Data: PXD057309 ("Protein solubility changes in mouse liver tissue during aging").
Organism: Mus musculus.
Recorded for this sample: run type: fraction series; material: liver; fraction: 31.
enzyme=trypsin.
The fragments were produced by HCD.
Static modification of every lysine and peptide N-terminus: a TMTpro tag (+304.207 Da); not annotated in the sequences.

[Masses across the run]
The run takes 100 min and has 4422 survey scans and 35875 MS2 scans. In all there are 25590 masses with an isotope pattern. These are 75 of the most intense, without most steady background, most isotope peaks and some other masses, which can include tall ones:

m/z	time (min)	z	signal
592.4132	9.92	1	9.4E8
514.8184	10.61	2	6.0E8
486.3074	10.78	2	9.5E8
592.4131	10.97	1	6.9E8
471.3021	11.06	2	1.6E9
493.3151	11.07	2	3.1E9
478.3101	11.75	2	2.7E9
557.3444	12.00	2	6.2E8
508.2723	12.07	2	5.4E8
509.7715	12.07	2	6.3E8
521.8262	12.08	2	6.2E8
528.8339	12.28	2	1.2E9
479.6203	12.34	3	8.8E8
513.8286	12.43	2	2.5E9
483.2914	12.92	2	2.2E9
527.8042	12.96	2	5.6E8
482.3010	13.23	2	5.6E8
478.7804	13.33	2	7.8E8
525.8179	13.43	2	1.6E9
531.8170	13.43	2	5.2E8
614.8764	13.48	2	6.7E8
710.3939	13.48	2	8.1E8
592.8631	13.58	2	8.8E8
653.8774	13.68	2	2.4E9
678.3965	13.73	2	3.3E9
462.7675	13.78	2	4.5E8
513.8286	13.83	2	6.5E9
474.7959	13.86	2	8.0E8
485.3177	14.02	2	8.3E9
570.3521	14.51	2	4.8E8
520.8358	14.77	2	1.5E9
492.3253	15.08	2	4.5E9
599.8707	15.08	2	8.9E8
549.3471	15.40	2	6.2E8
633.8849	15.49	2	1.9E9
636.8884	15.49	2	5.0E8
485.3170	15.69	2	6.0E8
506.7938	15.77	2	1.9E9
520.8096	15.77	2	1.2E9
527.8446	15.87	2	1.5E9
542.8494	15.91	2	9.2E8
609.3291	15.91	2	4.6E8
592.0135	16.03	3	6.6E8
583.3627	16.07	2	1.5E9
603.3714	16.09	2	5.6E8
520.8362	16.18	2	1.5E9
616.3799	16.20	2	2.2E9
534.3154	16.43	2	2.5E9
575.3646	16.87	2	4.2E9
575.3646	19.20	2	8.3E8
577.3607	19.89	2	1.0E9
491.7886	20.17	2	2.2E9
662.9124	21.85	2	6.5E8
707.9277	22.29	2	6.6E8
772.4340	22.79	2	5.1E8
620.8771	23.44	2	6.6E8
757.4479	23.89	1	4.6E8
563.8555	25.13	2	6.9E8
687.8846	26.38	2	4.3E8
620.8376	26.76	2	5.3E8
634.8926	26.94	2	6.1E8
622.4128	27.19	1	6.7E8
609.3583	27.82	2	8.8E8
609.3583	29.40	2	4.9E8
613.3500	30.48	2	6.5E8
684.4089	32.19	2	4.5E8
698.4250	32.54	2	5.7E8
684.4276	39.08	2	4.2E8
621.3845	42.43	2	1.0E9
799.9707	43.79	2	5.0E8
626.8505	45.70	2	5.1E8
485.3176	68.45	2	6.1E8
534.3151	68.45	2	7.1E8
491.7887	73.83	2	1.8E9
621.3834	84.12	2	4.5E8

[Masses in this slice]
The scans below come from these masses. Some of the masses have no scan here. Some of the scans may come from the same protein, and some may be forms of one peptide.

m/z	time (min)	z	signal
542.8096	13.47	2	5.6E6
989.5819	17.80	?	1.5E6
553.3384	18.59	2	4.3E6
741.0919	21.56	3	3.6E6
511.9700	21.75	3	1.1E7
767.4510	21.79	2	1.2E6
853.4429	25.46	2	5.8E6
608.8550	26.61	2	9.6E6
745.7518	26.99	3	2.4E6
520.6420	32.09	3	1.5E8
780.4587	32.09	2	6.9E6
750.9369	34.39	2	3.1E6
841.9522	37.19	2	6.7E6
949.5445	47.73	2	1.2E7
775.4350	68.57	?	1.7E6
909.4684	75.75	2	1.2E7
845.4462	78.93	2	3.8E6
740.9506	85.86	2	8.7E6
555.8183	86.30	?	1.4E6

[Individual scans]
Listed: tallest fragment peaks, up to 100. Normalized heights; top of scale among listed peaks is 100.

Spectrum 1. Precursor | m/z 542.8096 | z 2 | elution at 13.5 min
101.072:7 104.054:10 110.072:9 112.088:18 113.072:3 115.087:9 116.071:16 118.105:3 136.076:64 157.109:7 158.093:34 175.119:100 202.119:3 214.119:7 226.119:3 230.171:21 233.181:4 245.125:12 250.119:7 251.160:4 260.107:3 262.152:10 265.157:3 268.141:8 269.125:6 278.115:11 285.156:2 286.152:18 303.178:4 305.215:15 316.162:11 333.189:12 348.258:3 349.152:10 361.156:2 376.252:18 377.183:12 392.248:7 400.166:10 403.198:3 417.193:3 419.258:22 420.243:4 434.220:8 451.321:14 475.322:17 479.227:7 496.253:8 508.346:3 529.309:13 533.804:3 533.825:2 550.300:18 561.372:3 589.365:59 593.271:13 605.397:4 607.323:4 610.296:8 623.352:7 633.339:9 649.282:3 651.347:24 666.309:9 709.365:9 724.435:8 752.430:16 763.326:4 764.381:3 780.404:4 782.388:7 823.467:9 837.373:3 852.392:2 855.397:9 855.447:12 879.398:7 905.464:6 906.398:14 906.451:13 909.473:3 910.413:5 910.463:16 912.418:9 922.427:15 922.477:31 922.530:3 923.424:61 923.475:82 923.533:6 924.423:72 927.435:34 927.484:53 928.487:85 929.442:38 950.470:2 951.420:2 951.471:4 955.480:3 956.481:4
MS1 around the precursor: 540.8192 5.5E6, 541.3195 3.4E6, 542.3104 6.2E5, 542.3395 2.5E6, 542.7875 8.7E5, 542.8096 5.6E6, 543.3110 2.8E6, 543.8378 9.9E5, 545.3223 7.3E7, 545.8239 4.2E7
Suggested sequence: AVNYASR
Match probability: 0.99
Lower-ranked matches: none found
Interpreted peaks: y1 175.119; imm. Y 136.076; b3 589.365; y1-NH3 158.093; b1 376.252; imm. R-NH3 112.088; b2 475.322; b4 752.430; tag ion 305.215; y5-NH3 593.271; y3 333.189; y2-NH3 245.125; int VNY 377.183; y3-NH3 316.162; y2 262.152; int NYA 349.152; b5 823.467; y6 709.365; y5 610.296; y4 496.253; a4 724.435; y1-H2O 157.109; y4-NH3 479.227; a3 561.372; precursor-H2O++ 533.804; a1 348.258

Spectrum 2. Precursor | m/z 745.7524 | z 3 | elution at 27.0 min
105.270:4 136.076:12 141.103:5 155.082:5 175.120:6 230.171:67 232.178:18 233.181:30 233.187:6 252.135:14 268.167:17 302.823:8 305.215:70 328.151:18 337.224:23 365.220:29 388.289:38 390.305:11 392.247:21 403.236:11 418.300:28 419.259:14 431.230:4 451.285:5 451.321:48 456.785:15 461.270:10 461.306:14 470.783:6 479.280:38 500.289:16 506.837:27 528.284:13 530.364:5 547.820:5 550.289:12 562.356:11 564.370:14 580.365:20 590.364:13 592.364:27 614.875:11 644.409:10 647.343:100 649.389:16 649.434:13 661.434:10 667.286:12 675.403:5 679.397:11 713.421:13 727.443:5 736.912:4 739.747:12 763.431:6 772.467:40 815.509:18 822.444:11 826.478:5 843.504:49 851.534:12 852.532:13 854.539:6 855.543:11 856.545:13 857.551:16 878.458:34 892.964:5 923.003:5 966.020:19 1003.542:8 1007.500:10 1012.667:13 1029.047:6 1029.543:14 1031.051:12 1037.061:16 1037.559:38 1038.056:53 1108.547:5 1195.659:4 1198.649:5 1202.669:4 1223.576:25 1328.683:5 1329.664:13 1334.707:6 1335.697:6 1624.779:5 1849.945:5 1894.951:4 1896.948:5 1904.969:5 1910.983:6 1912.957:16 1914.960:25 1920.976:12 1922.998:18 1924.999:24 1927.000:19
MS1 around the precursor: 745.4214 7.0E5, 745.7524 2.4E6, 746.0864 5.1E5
Suggested sequence: SSLGNDETDKEK
Match probability: 0.99
Lower-ranked matches: none found
Interpreted peaks: tag ion 305.215; y1 451.321; b2 479.280; b6 878.458; b3 592.364; y3++ 506.837; b9 1223.576; b1 392.247; y2 580.365; b4 649.389; a3 564.370; y3 1012.667; precursor-H2O+++ 739.747; y2-H2O 562.356; y5++ 614.875; y6++ 679.397; y9++ 822.444; b7 1007.500; b2-H2O 461.270; b5 763.431; b8 1108.547; b11++ 892.964; a2 451.285; y7++ 736.912

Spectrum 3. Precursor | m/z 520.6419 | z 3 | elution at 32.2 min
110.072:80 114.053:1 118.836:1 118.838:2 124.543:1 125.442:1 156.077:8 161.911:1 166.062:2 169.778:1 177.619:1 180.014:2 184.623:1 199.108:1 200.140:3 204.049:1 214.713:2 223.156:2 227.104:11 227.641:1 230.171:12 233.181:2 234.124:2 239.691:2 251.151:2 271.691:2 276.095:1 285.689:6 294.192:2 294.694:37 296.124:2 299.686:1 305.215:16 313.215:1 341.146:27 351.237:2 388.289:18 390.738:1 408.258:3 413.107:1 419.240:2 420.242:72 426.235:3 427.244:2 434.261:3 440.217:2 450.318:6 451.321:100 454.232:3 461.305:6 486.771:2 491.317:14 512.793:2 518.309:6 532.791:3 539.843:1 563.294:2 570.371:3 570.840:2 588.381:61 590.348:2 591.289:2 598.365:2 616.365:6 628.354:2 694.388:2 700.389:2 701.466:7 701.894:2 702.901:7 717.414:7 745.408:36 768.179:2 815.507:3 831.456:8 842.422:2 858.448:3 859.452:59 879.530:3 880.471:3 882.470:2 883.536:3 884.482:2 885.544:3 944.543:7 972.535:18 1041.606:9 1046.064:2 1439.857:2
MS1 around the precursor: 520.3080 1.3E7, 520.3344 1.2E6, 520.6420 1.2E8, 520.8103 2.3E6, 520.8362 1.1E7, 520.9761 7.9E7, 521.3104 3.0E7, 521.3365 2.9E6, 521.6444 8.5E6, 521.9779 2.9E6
Suggested sequence: DVPENLHK
Match probability: 0.99
Lower-ranked matches: none found
Interpreted peaks: y1 451.321; imm. H 110.072; b1 420.242; y2 588.381; b5 859.452; y2++ 294.694; b4 745.408; int PEN 341.146; b6 972.535; tag ion 305.215; a2 491.317; int PE 227.104; y6 1041.606; a5 831.456; y3 701.466; a4 717.414; y5 944.543; b3 616.365; int PENL 454.232; y4++ 408.258; y2-H2O 570.371; y4 815.507; y7++ 570.840; y6-NH3++ 512.793; int PENLH 591.289; int LH 251.151; y3++ 351.237; int VPEN 440.217; b5-NH3 842.422; int LH-CO 223.156; int PE-CO 199.108

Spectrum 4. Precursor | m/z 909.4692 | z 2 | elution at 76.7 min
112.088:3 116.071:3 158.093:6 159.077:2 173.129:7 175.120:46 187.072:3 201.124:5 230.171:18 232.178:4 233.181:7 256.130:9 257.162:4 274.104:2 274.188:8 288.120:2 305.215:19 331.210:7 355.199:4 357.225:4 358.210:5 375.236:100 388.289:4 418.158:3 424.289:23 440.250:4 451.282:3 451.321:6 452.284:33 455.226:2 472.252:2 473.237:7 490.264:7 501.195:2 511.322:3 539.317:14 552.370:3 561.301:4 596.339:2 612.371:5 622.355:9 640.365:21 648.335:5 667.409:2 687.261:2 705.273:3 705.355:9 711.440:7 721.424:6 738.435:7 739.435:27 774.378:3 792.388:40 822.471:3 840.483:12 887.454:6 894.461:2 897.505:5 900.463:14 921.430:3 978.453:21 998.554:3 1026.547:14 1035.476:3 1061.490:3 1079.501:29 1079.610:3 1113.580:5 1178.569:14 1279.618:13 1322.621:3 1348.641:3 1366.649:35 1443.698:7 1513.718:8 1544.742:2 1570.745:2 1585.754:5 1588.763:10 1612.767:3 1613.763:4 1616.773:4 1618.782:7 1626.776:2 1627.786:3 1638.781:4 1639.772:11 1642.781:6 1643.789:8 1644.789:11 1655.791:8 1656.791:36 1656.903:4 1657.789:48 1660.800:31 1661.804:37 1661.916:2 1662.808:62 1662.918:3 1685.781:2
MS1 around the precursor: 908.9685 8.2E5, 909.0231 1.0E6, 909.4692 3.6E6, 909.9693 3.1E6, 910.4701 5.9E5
Suggested sequence: FSTVTGESGSADTVR
Match probability: 0.99
Lower-ranked matches: none found
Interpreted peaks: y3 375.236; y1 175.120; y8 792.388; y14 1366.649; b1 452.284; y11 1079.501; b4 739.435; a1 424.289; b3 640.365; y10 978.453; tag ion 305.215; y12 1178.569; precursor-H2O++ 900.463; b2 539.317; b7 1026.547; y13 1279.618; b5 840.483; y7 705.355; b3-H2O 622.355; y2 274.188; a4 711.440; y4-NH3 473.237; y4 490.264; int TV-CO 173.129; b12 1443.698; b4-H2O 721.424; y1-NH3 158.093; int TV 201.124; a3 612.371; b8 1113.580; b6 897.505; y3-NH3 358.210; y6 648.335; y2-NH3 257.162; y5 561.301; y3-H2O 357.225; a2 511.322; y9 921.430; imm. R-NH3 112.088; a7 998.554; y8-H2O 774.378; y14-H2O 1348.641; y11-H2O 1061.490; int GE 187.072; b5-H2O 822.471; int TGE 288.120; int TG 159.077; b13 1544.742; y4-H2O 472.252; int GES 274.104

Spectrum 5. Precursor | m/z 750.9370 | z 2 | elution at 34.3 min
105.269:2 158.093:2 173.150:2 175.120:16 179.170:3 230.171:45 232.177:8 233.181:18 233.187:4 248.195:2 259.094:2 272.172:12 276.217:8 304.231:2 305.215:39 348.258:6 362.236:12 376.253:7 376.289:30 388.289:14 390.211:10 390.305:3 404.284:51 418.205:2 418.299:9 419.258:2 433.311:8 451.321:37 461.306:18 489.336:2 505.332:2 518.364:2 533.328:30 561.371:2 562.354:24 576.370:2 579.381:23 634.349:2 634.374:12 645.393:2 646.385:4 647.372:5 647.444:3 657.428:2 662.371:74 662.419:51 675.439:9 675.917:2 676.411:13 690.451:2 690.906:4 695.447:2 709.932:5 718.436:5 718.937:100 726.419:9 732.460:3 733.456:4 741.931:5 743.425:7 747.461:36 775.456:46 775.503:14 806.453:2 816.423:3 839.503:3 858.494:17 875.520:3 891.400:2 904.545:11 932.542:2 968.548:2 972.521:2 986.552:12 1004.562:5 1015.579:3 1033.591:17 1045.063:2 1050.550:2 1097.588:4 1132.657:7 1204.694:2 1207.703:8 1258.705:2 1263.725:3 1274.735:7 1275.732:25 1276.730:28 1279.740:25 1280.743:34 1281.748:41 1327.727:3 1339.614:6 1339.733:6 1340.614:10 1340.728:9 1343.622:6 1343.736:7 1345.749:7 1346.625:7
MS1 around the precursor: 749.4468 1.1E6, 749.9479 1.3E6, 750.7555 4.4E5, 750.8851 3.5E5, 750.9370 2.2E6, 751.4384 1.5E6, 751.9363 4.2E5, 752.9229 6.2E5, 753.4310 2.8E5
Suggested sequence: VEEIM[Oxidation]QK
Match probability: 0.99
Lower-ranked matches: none found
Interpreted peaks: precursor-CH4SO++ 718.937; b3 662.371; y3-CH4SO 662.419; b1 404.284; b4 775.456; tag ion 305.215; y1 451.321; a4 747.461; a1 376.289; b2 533.328; y2-NH3 562.354; y2 579.381; y6-CH4SO 1033.591; b5-CH4SO 858.494; y4-CH4SO 775.503; a3 634.374; b6-CH4SO 986.552; y5-CH4SO 904.545; y3 726.419; y1-H2O 433.311; precursor-H2O++ 741.931; y6 1097.588; y4 839.503; y5 968.548; a2 505.332; b6 1050.550; y2-H2O 561.371

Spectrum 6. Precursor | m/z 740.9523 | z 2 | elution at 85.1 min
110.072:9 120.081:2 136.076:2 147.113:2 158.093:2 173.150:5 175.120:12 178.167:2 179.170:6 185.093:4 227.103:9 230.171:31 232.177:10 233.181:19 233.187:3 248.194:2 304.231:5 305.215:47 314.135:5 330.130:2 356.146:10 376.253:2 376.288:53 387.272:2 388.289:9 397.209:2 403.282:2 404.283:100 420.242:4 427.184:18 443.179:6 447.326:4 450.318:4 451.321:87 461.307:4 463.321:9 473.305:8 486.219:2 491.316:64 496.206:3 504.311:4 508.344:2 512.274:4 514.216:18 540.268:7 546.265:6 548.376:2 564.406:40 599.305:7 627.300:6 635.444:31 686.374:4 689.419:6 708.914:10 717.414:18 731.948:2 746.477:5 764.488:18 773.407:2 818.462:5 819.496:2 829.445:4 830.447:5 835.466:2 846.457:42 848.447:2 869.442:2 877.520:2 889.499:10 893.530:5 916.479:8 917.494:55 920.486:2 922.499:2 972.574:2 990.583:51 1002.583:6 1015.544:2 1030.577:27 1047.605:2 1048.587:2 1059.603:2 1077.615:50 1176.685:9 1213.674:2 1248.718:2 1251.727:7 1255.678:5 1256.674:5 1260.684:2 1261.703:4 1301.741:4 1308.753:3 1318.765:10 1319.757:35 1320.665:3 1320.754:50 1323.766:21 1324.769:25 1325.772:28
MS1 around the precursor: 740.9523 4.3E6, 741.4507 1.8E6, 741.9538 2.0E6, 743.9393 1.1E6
Suggested sequence: VSPEEAIK
Match probability: 0.99
Lower-ranked matches: none found
Interpreted peaks: b1 404.283; y1 451.321; b2 491.316; b6 917.494; a1 376.288; y6 990.583; y7 1077.615; tag ion 305.215; b5 846.457; y2 564.406; y3 635.444; b7 1030.577; int PEEA 427.184; b4 717.414; y4 764.488; a6 889.499; int PEE 356.146; int PE 227.103; a2 463.321; b2-H2O 473.305; int PEEAI 540.268; a4 689.419; int SPEE 443.179; a7 1002.583; y4-H2O 746.477; int SPE 314.135; a5 818.462; y5 893.530; int SP 185.093; y7-H2O 1059.603; y6-H2O 972.574; precursor-H2O++ 731.948; int EEA 330.130

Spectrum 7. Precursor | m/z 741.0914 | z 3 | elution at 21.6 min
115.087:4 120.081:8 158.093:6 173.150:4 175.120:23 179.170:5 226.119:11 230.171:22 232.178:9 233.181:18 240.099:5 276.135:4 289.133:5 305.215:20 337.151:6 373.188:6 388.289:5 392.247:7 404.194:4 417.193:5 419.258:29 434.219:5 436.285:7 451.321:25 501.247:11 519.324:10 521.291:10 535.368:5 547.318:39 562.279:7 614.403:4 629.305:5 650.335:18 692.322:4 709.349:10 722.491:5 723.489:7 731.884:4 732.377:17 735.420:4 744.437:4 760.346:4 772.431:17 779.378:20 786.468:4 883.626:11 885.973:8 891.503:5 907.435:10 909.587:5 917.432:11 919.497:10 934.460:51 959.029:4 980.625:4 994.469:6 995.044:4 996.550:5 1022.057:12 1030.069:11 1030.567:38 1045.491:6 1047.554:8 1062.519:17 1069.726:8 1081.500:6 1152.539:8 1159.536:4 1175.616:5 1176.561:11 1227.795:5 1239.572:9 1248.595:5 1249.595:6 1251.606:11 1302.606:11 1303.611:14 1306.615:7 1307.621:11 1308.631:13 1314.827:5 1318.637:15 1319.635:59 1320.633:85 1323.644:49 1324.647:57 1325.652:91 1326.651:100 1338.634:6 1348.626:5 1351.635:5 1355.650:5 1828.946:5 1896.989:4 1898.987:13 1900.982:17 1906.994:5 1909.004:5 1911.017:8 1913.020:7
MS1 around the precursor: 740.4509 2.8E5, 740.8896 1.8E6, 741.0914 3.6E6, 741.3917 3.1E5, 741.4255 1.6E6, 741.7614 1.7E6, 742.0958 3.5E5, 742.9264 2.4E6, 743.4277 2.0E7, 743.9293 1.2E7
Suggested sequence: SEEEQSSASVKK
Match probability: 0.99
Lower-ranked matches: none found
Interpreted peaks: b10-H2O 1320.633; y1 451.321; b4 779.378; tag ion 305.215; b3 650.335; y2 883.626; b5 907.435; b2 521.291; b9 1239.572; b8 1152.539; y4 1069.726; b11++ 885.973; b1 392.247; b10 1338.634; b6 994.469; b7 1081.500; y6 1227.795; y7 1314.827; y4++ 535.368; precursor-NH3+++ 735.420; y6++ 614.403; y9++ 786.468
Further peaks fit a co-eluting peptide: NQPQFQQMR [z=2] - y1 175.120; y3 434.219; b2 547.318; y4 562.279; y5 709.349; b4 772.431; b5 919.497; y7 934.460; b6 1047.554; y8 1062.519; b7 1175.616

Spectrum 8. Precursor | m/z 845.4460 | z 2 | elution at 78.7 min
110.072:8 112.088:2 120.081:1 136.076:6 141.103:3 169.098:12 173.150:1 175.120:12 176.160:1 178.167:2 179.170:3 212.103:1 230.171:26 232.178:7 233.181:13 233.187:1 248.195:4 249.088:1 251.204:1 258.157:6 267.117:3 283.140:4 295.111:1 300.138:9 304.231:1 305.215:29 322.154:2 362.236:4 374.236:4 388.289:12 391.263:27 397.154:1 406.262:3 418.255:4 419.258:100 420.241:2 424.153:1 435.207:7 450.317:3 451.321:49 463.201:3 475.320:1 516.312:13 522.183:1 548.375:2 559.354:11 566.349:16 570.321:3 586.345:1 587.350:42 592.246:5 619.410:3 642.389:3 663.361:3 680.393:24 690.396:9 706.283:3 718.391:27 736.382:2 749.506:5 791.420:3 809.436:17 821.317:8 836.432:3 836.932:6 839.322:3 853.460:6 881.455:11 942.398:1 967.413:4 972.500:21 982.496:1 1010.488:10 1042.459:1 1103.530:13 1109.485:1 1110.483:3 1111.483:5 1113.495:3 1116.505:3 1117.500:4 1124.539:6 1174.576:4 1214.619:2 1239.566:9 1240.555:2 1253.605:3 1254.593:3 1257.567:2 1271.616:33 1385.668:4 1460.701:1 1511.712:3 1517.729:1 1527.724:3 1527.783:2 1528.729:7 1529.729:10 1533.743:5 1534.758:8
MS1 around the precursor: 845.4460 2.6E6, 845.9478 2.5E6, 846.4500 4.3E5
Suggested sequence: NPAMYENDK
Match probability: 0.99
Lower-ranked matches: none found
Interpreted peaks: b1 419.258; y1 451.321; b3 587.350; tag ion 305.215; b4 718.391; a1 391.263; y3 680.393; y5 972.500; y4 809.436; y2 566.349; y6 1103.530; b2 516.312; int PA 169.098; a3 559.354; b5 881.455; b6 1010.488; a4 690.396; b8 1239.566; int PAM 300.138; precursor-NH3++ 836.932; a5 853.460; imm. Y 136.076; b7 1124.539; int PAMYE 592.246; y7 1174.576; b3-NH3 570.321; int PAMY 463.201; y4-H2O 791.420; y3-NH3 663.361; int PA-CO 141.103; int MY-CO 267.117; y8-NH3 1254.593; precursor-H2O++ 836.432; int MY 295.111; a6 982.496; int YEND 522.183; int MYE 424.153

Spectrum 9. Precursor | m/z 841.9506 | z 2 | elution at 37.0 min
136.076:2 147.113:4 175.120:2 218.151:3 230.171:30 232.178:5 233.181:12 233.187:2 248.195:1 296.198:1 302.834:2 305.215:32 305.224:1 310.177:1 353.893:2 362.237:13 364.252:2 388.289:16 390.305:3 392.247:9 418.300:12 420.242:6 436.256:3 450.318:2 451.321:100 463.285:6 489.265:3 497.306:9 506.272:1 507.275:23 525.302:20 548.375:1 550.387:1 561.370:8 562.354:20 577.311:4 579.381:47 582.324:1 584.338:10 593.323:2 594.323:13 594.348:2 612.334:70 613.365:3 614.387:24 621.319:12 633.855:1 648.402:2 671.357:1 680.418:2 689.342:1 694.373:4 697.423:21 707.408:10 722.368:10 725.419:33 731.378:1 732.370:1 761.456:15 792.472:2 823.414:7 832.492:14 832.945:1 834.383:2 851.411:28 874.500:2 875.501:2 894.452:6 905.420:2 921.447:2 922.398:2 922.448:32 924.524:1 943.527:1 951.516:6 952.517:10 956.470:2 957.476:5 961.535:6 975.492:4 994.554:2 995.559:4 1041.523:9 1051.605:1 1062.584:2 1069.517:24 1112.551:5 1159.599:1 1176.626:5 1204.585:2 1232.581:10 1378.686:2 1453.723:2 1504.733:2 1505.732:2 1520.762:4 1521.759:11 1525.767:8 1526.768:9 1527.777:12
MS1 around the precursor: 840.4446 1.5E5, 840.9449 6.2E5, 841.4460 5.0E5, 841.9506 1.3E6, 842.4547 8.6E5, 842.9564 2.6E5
Suggested sequence: SDNTEAFYK
Match probability: 0.99
Lower-ranked matches: none found
Interpreted peaks: y1 451.321; tag ion 305.215; b6 922.448; b5 851.411; y2 614.387; b7 1069.517; b2 507.275; y3 761.456; y4 832.492; b3 621.319; b4 722.368; b8 1232.581; a7 1041.523; b1 392.247; a5 823.414; y5 961.535; a6 894.452; y7 1176.626; a4 694.373; b2-H2O 489.265; b6-NH3 905.420; imm. Y 136.076; y6 1062.584; a8 1204.585; a1 364.252; b5-NH3 834.383; a3 593.323; precursor-H2O++ 832.945; y7-NH3 1159.599; y5-H2O 943.527

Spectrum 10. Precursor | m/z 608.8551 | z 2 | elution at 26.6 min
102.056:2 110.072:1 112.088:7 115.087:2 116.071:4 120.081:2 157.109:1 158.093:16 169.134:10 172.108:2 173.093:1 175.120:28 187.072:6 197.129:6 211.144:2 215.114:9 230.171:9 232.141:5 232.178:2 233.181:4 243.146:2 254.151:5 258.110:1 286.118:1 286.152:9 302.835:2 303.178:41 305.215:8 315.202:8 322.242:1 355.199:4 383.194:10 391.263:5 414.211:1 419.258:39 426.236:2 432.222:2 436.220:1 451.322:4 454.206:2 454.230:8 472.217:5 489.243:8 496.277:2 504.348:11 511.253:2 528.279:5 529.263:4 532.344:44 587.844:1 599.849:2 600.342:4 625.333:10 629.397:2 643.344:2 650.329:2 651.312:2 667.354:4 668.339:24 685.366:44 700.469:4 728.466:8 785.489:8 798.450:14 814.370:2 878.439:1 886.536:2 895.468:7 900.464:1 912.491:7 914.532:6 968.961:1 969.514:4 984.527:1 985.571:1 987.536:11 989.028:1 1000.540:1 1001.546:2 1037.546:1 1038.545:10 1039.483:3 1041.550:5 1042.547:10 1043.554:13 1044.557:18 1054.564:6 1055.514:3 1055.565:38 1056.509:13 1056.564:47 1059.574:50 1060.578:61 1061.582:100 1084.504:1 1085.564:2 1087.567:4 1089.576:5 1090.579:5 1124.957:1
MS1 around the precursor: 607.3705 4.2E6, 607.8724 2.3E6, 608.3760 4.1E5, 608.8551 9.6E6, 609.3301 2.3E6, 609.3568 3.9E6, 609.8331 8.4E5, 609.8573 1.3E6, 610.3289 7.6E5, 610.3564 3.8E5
Suggested sequence: NLPVGEAGR
Match probability: 0.99
Lower-ranked matches: none found
Interpreted peaks: b2 532.344; y7 685.366; y3 303.178; b1 419.258; y1 175.120; y7-NH3 668.339; y1-NH3 158.093; y8 798.450; a2 504.348; int PVGE 383.194; y3-NH3 286.152; y2-NH3 215.114; tag ion 305.215; int PVGEA 454.230; y5 489.243; b4 728.466; b5 785.489; imm. R-NH3 112.088; b6 914.532; y5-NH3 472.217; int PVG 254.151; a1 391.263; y2 232.141; precursor-NH3++ 600.342; a4 700.469; y7-H2O 667.354; precursor-H2O++ 599.849; b3 629.397; int PVGEAG 511.253; a6 886.536; y4 432.222; imm. E 102.056; y4-H2O 414.211; int GEA 258.110; b7 985.571; y1-H2O 157.109

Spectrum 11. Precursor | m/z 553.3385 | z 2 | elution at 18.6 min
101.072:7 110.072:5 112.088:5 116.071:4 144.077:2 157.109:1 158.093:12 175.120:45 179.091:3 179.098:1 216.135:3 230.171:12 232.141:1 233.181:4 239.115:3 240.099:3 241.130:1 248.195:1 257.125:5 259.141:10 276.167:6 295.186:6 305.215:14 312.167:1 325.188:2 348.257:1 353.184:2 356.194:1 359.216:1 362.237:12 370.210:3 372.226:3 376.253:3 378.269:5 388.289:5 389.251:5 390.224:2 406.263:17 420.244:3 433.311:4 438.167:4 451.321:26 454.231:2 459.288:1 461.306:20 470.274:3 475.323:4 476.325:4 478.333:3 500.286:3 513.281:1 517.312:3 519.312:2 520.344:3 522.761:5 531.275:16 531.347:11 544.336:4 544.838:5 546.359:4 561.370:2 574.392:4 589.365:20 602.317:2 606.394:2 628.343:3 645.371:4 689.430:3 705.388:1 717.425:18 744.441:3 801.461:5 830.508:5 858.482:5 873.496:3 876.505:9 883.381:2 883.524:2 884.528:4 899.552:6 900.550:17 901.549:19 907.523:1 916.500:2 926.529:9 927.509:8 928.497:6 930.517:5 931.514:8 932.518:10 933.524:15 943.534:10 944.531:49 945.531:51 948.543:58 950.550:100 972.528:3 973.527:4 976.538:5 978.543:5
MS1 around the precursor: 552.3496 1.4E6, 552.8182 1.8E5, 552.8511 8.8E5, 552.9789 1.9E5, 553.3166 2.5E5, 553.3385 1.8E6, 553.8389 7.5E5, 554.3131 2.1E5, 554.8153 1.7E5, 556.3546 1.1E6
Suggested sequence: GVQQLTR
Match probability: 0.99
Lower-ranked matches: none found
Interpreted peaks: y1 175.120; b3 589.365; b2 461.306; b4 717.425; tag ion 305.215; b1 362.237; y1-NH3 158.093; y2-NH3 259.141; imm. Q 101.072; y2 276.167; b5 830.508; y3 389.251; imm. R-NH3 112.088; a2 433.311; precursor-H2O++ 544.336; y5 645.371; int QQL 370.210; y5-NH3 628.343; y4 517.312; y3-NH3 372.226; a4 689.430; y6 744.441; y4-NH3 500.286; a3 561.370; int VQQ 356.194; y1-H2O 157.109

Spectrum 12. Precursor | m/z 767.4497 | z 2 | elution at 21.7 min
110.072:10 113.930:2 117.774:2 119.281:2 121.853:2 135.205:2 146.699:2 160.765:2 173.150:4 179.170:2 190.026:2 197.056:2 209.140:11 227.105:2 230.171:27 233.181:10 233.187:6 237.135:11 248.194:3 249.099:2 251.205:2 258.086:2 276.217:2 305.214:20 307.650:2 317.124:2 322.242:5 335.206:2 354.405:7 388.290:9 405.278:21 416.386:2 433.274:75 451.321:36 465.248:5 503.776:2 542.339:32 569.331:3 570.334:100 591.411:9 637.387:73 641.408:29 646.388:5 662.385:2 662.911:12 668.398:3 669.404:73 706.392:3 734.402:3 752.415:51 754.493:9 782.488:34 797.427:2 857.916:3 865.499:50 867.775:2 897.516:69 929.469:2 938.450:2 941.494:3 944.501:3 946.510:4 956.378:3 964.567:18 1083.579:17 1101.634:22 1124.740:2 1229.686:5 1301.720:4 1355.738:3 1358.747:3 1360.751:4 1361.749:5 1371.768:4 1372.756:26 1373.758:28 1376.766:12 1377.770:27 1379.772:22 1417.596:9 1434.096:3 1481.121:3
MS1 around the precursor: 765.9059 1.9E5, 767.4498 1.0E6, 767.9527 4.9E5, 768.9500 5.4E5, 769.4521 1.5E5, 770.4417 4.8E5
Suggested sequence: QHVIDGEK
Match probability: 0.99
Lower-ranked matches: none found
Interpreted peaks: b2 570.334; b1 433.274; y3 637.387; b3 669.404; b5 897.516; y4 752.415; y5 865.499; y1 451.321; b4 782.488; a2 542.339; a3 641.408; y7 1101.634; a1 405.278; tag ion 305.214; y6 964.567; b7 1083.579; int HV-CO 209.140; int HV 237.135; imm. H 110.072; a4 754.493; int HVID 465.248; y4-H2O 734.402

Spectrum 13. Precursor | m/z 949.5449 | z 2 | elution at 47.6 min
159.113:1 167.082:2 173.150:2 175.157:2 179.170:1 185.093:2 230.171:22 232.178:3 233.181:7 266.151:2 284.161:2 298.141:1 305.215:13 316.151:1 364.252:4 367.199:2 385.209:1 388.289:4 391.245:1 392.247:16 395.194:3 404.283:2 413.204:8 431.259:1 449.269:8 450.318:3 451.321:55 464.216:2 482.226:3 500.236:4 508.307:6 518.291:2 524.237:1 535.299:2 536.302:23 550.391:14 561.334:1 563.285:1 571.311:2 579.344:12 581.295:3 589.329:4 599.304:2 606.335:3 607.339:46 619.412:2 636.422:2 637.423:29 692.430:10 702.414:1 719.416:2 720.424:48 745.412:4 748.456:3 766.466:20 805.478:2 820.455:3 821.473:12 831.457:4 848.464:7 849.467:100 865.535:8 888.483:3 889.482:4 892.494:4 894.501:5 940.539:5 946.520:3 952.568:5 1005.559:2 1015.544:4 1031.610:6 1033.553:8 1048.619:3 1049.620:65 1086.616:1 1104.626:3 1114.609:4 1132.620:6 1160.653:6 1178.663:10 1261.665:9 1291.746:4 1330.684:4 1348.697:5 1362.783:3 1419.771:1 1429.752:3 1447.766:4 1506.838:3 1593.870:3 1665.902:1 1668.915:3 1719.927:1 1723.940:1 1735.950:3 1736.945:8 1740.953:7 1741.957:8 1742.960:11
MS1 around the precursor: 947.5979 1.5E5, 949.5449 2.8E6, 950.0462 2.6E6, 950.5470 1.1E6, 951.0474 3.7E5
Suggested sequence: SGSALEPSVESVK
Match probability: 0.99
Lower-ranked matches: none found
Interpreted peaks: b6 849.467; y7 1049.620; y1 451.321; b5 720.424; b4 607.339; y3 637.423; b3 536.302; y4 766.466; b1 392.247; y2 550.391; tag ion 305.215; a6 821.473; a4 579.344; a5 692.430; y8 1178.663; b10 1261.665; b8 1033.553; b2 449.269; int EPSV 413.204; y5 865.535; b9 1132.620; y7-H2O 1031.610; a3 508.307; y8-H2O 1160.653; b11 1348.697; precursor-H2O++ 940.539; y6 952.568; b11-H2O 1330.684; int PSVES 500.236; b9-H2O 1114.609; b4-H2O 589.329; a1 364.252; y12-NH3++ 745.412; y9 1291.746; b8-H2O 1015.544; b12 1447.766; b6-H2O 831.457; b7 946.520; y4-H2O 748.456; b12-H2O 1429.752; a9 1104.626; y12 1506.838; y10 1362.783; int PSV 284.161; int PSV-H2O 266.151; b3-H2O 518.291; int PS 185.093; a8 1005.559; int PS-H2O 167.082; int PSVESV 599.304; y3-H2O 619.412; int SVE 316.151; b5-H2O 702.414; int SVE-H2O 298.141; a12 1419.771; b2-H2O 431.259

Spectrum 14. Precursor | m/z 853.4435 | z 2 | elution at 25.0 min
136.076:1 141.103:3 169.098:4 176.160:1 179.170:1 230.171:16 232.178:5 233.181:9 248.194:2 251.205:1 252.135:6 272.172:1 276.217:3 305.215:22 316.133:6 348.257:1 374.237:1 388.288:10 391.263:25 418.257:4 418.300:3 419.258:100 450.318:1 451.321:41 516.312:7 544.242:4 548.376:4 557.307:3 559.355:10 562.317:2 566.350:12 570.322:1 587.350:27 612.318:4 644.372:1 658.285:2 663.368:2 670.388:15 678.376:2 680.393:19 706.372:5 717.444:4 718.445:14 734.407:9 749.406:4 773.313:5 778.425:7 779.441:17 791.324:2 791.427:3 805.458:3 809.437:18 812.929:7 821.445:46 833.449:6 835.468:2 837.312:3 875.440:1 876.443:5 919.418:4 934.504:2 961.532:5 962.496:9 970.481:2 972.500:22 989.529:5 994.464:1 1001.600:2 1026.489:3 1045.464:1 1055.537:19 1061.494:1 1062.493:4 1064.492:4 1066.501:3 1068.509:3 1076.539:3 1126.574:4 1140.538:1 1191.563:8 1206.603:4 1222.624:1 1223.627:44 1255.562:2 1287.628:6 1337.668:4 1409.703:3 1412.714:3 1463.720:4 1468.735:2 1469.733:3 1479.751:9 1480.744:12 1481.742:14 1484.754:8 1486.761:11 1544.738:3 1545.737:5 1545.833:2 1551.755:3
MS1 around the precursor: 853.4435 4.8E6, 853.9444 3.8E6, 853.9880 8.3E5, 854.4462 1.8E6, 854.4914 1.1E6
Compared with scan 8, this peptide measures about 15.99 Da heavier. Recurring here: that scan's b1, b2, b3, y1, y2, y3, y4 and y5. Moved by the same mass: scan 8's b6 to 1026.489, b7 to 1140.538, b8 to 1255.562.
Suggested sequence: NPAM[Oxidation]YENDK
Match probability: 0.99
Lower-ranked matches: none found
Interpreted peaks: b1 419.258; precursor-CH4SO++ 821.445; y8-CH4SO 1223.627; y1 451.321; b3 587.350; a1 391.263; y5 972.500; tag ion 305.215; y6-CH4SO 1055.537; y3 680.393; y4 809.437; b4-CH4SO 670.388; y2 566.350; a3 559.355; b6-CH4SO 962.496; b8-CH4SO 1191.563; b2 516.312; y8 1287.628; int PAM[Oxidation] 316.133; b5-CH4SO 833.449; y7-CH4SO 1126.574; b7-CH4SO 1076.539; b6 1026.489; y4-H2O 791.427; b8 1255.562; y3-NH3 663.368; imm. Y 136.076; b7 1140.538; b3-NH3 570.322

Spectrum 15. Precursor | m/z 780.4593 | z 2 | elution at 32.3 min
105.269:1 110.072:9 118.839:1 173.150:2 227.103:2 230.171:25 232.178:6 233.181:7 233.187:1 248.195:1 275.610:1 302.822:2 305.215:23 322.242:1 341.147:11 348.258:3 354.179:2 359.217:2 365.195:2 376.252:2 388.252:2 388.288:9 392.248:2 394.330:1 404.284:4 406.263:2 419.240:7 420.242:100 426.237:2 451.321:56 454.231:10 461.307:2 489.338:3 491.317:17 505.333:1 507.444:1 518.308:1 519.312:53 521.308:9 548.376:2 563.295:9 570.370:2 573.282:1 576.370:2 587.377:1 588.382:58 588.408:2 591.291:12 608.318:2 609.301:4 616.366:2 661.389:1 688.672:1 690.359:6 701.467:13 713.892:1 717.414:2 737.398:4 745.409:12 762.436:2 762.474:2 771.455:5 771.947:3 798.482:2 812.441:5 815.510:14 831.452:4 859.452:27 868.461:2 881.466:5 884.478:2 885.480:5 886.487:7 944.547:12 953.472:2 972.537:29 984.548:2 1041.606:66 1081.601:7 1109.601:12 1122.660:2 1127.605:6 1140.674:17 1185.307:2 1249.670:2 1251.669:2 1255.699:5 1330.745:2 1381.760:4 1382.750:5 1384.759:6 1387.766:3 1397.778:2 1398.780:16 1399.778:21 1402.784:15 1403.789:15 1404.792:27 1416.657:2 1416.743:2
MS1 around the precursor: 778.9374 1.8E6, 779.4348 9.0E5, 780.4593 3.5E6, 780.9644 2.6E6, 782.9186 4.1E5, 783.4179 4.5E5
Same neutral mass as scan 3, at another charge and at about the same time. The peaks in common include that scan's b5, b6, y1, y2, y3, y4, y5 and y6.
Suggested sequence: DVPENLHK
Match probability: 0.99
Lower-ranked matches: none found
Interpreted peaks: b1 420.242; y6 1041.606; y2 588.382; y1 451.321; b2 519.312; b6 972.537; b5 859.452; tag ion 305.215; a2 491.317; y7 1140.674; y4 815.510; y3 701.467; b4 745.409; y5 944.547; b7 1109.601; int PENLH 591.291; int PEN 341.147; int PENL 454.231; y6++ 521.308; imm. H 110.072; a7 1081.601; precursor-H2O++ 771.455; a5 831.452; precursor-NH3++ 771.947; int PE 227.103; b3 616.366; a4 717.414; a1 392.248; int NLH 365.195; y2-H2O 570.370; y7-H2O 1122.660; y4-NH3 798.482

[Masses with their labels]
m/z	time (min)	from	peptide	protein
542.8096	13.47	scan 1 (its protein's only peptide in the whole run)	AVNYASR	Itih4 (rests on one peptide)
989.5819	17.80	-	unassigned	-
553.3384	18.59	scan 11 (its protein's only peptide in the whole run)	GVQQLTR	Scyl2 (rests on one peptide)
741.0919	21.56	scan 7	SEEEQSSASVKK	Hnrnpc
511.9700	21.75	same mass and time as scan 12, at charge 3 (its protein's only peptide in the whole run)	QHVIDGEK	Pa2g4 (rests on one peptide)
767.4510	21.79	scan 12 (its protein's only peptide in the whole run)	QHVIDGEK	Pa2g4 (rests on one peptide)
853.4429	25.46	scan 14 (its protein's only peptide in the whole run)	NPAM[Oxidation]YENDK	Uqcrq (rests on one peptide)
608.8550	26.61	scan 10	NLPVGEAGR	Cat
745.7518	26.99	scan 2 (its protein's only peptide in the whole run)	SSLGNDETDKEK	Cobl (rests on one peptide)
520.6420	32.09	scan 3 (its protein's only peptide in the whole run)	DVPENLHK	Lactb2 (rests on one peptide)
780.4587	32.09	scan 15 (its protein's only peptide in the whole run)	DVPENLHK	Lactb2 (rests on one peptide)
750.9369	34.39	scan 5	VEEIM[Oxidation]QK	Ppm1b
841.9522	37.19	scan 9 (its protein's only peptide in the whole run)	SDNTEAFYK	Dnajc3 (rests on one peptide)
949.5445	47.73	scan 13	SGSALEPSVESVK	Ppm1b
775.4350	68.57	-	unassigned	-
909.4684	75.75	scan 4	FSTVTGESGSADTVR	Cat
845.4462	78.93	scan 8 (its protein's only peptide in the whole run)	NPAMYENDK	Uqcrq (rests on one peptide)
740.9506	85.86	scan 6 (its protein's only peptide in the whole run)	VSPEEAIK	Eif2s1 (rests on one peptide)
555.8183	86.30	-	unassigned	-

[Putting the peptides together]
- Scans 4 and 10: 2 peptides of Catalase (Cat, P24270). These scans cover residues 113-127 and 244-252 of its 527 residues.
- Scans 5 and 13: 2 peptides of Protein phosphatase 1B (Ppm1b, P36993). These scans cover residues 91-103 and 320-326 of its 390 residues.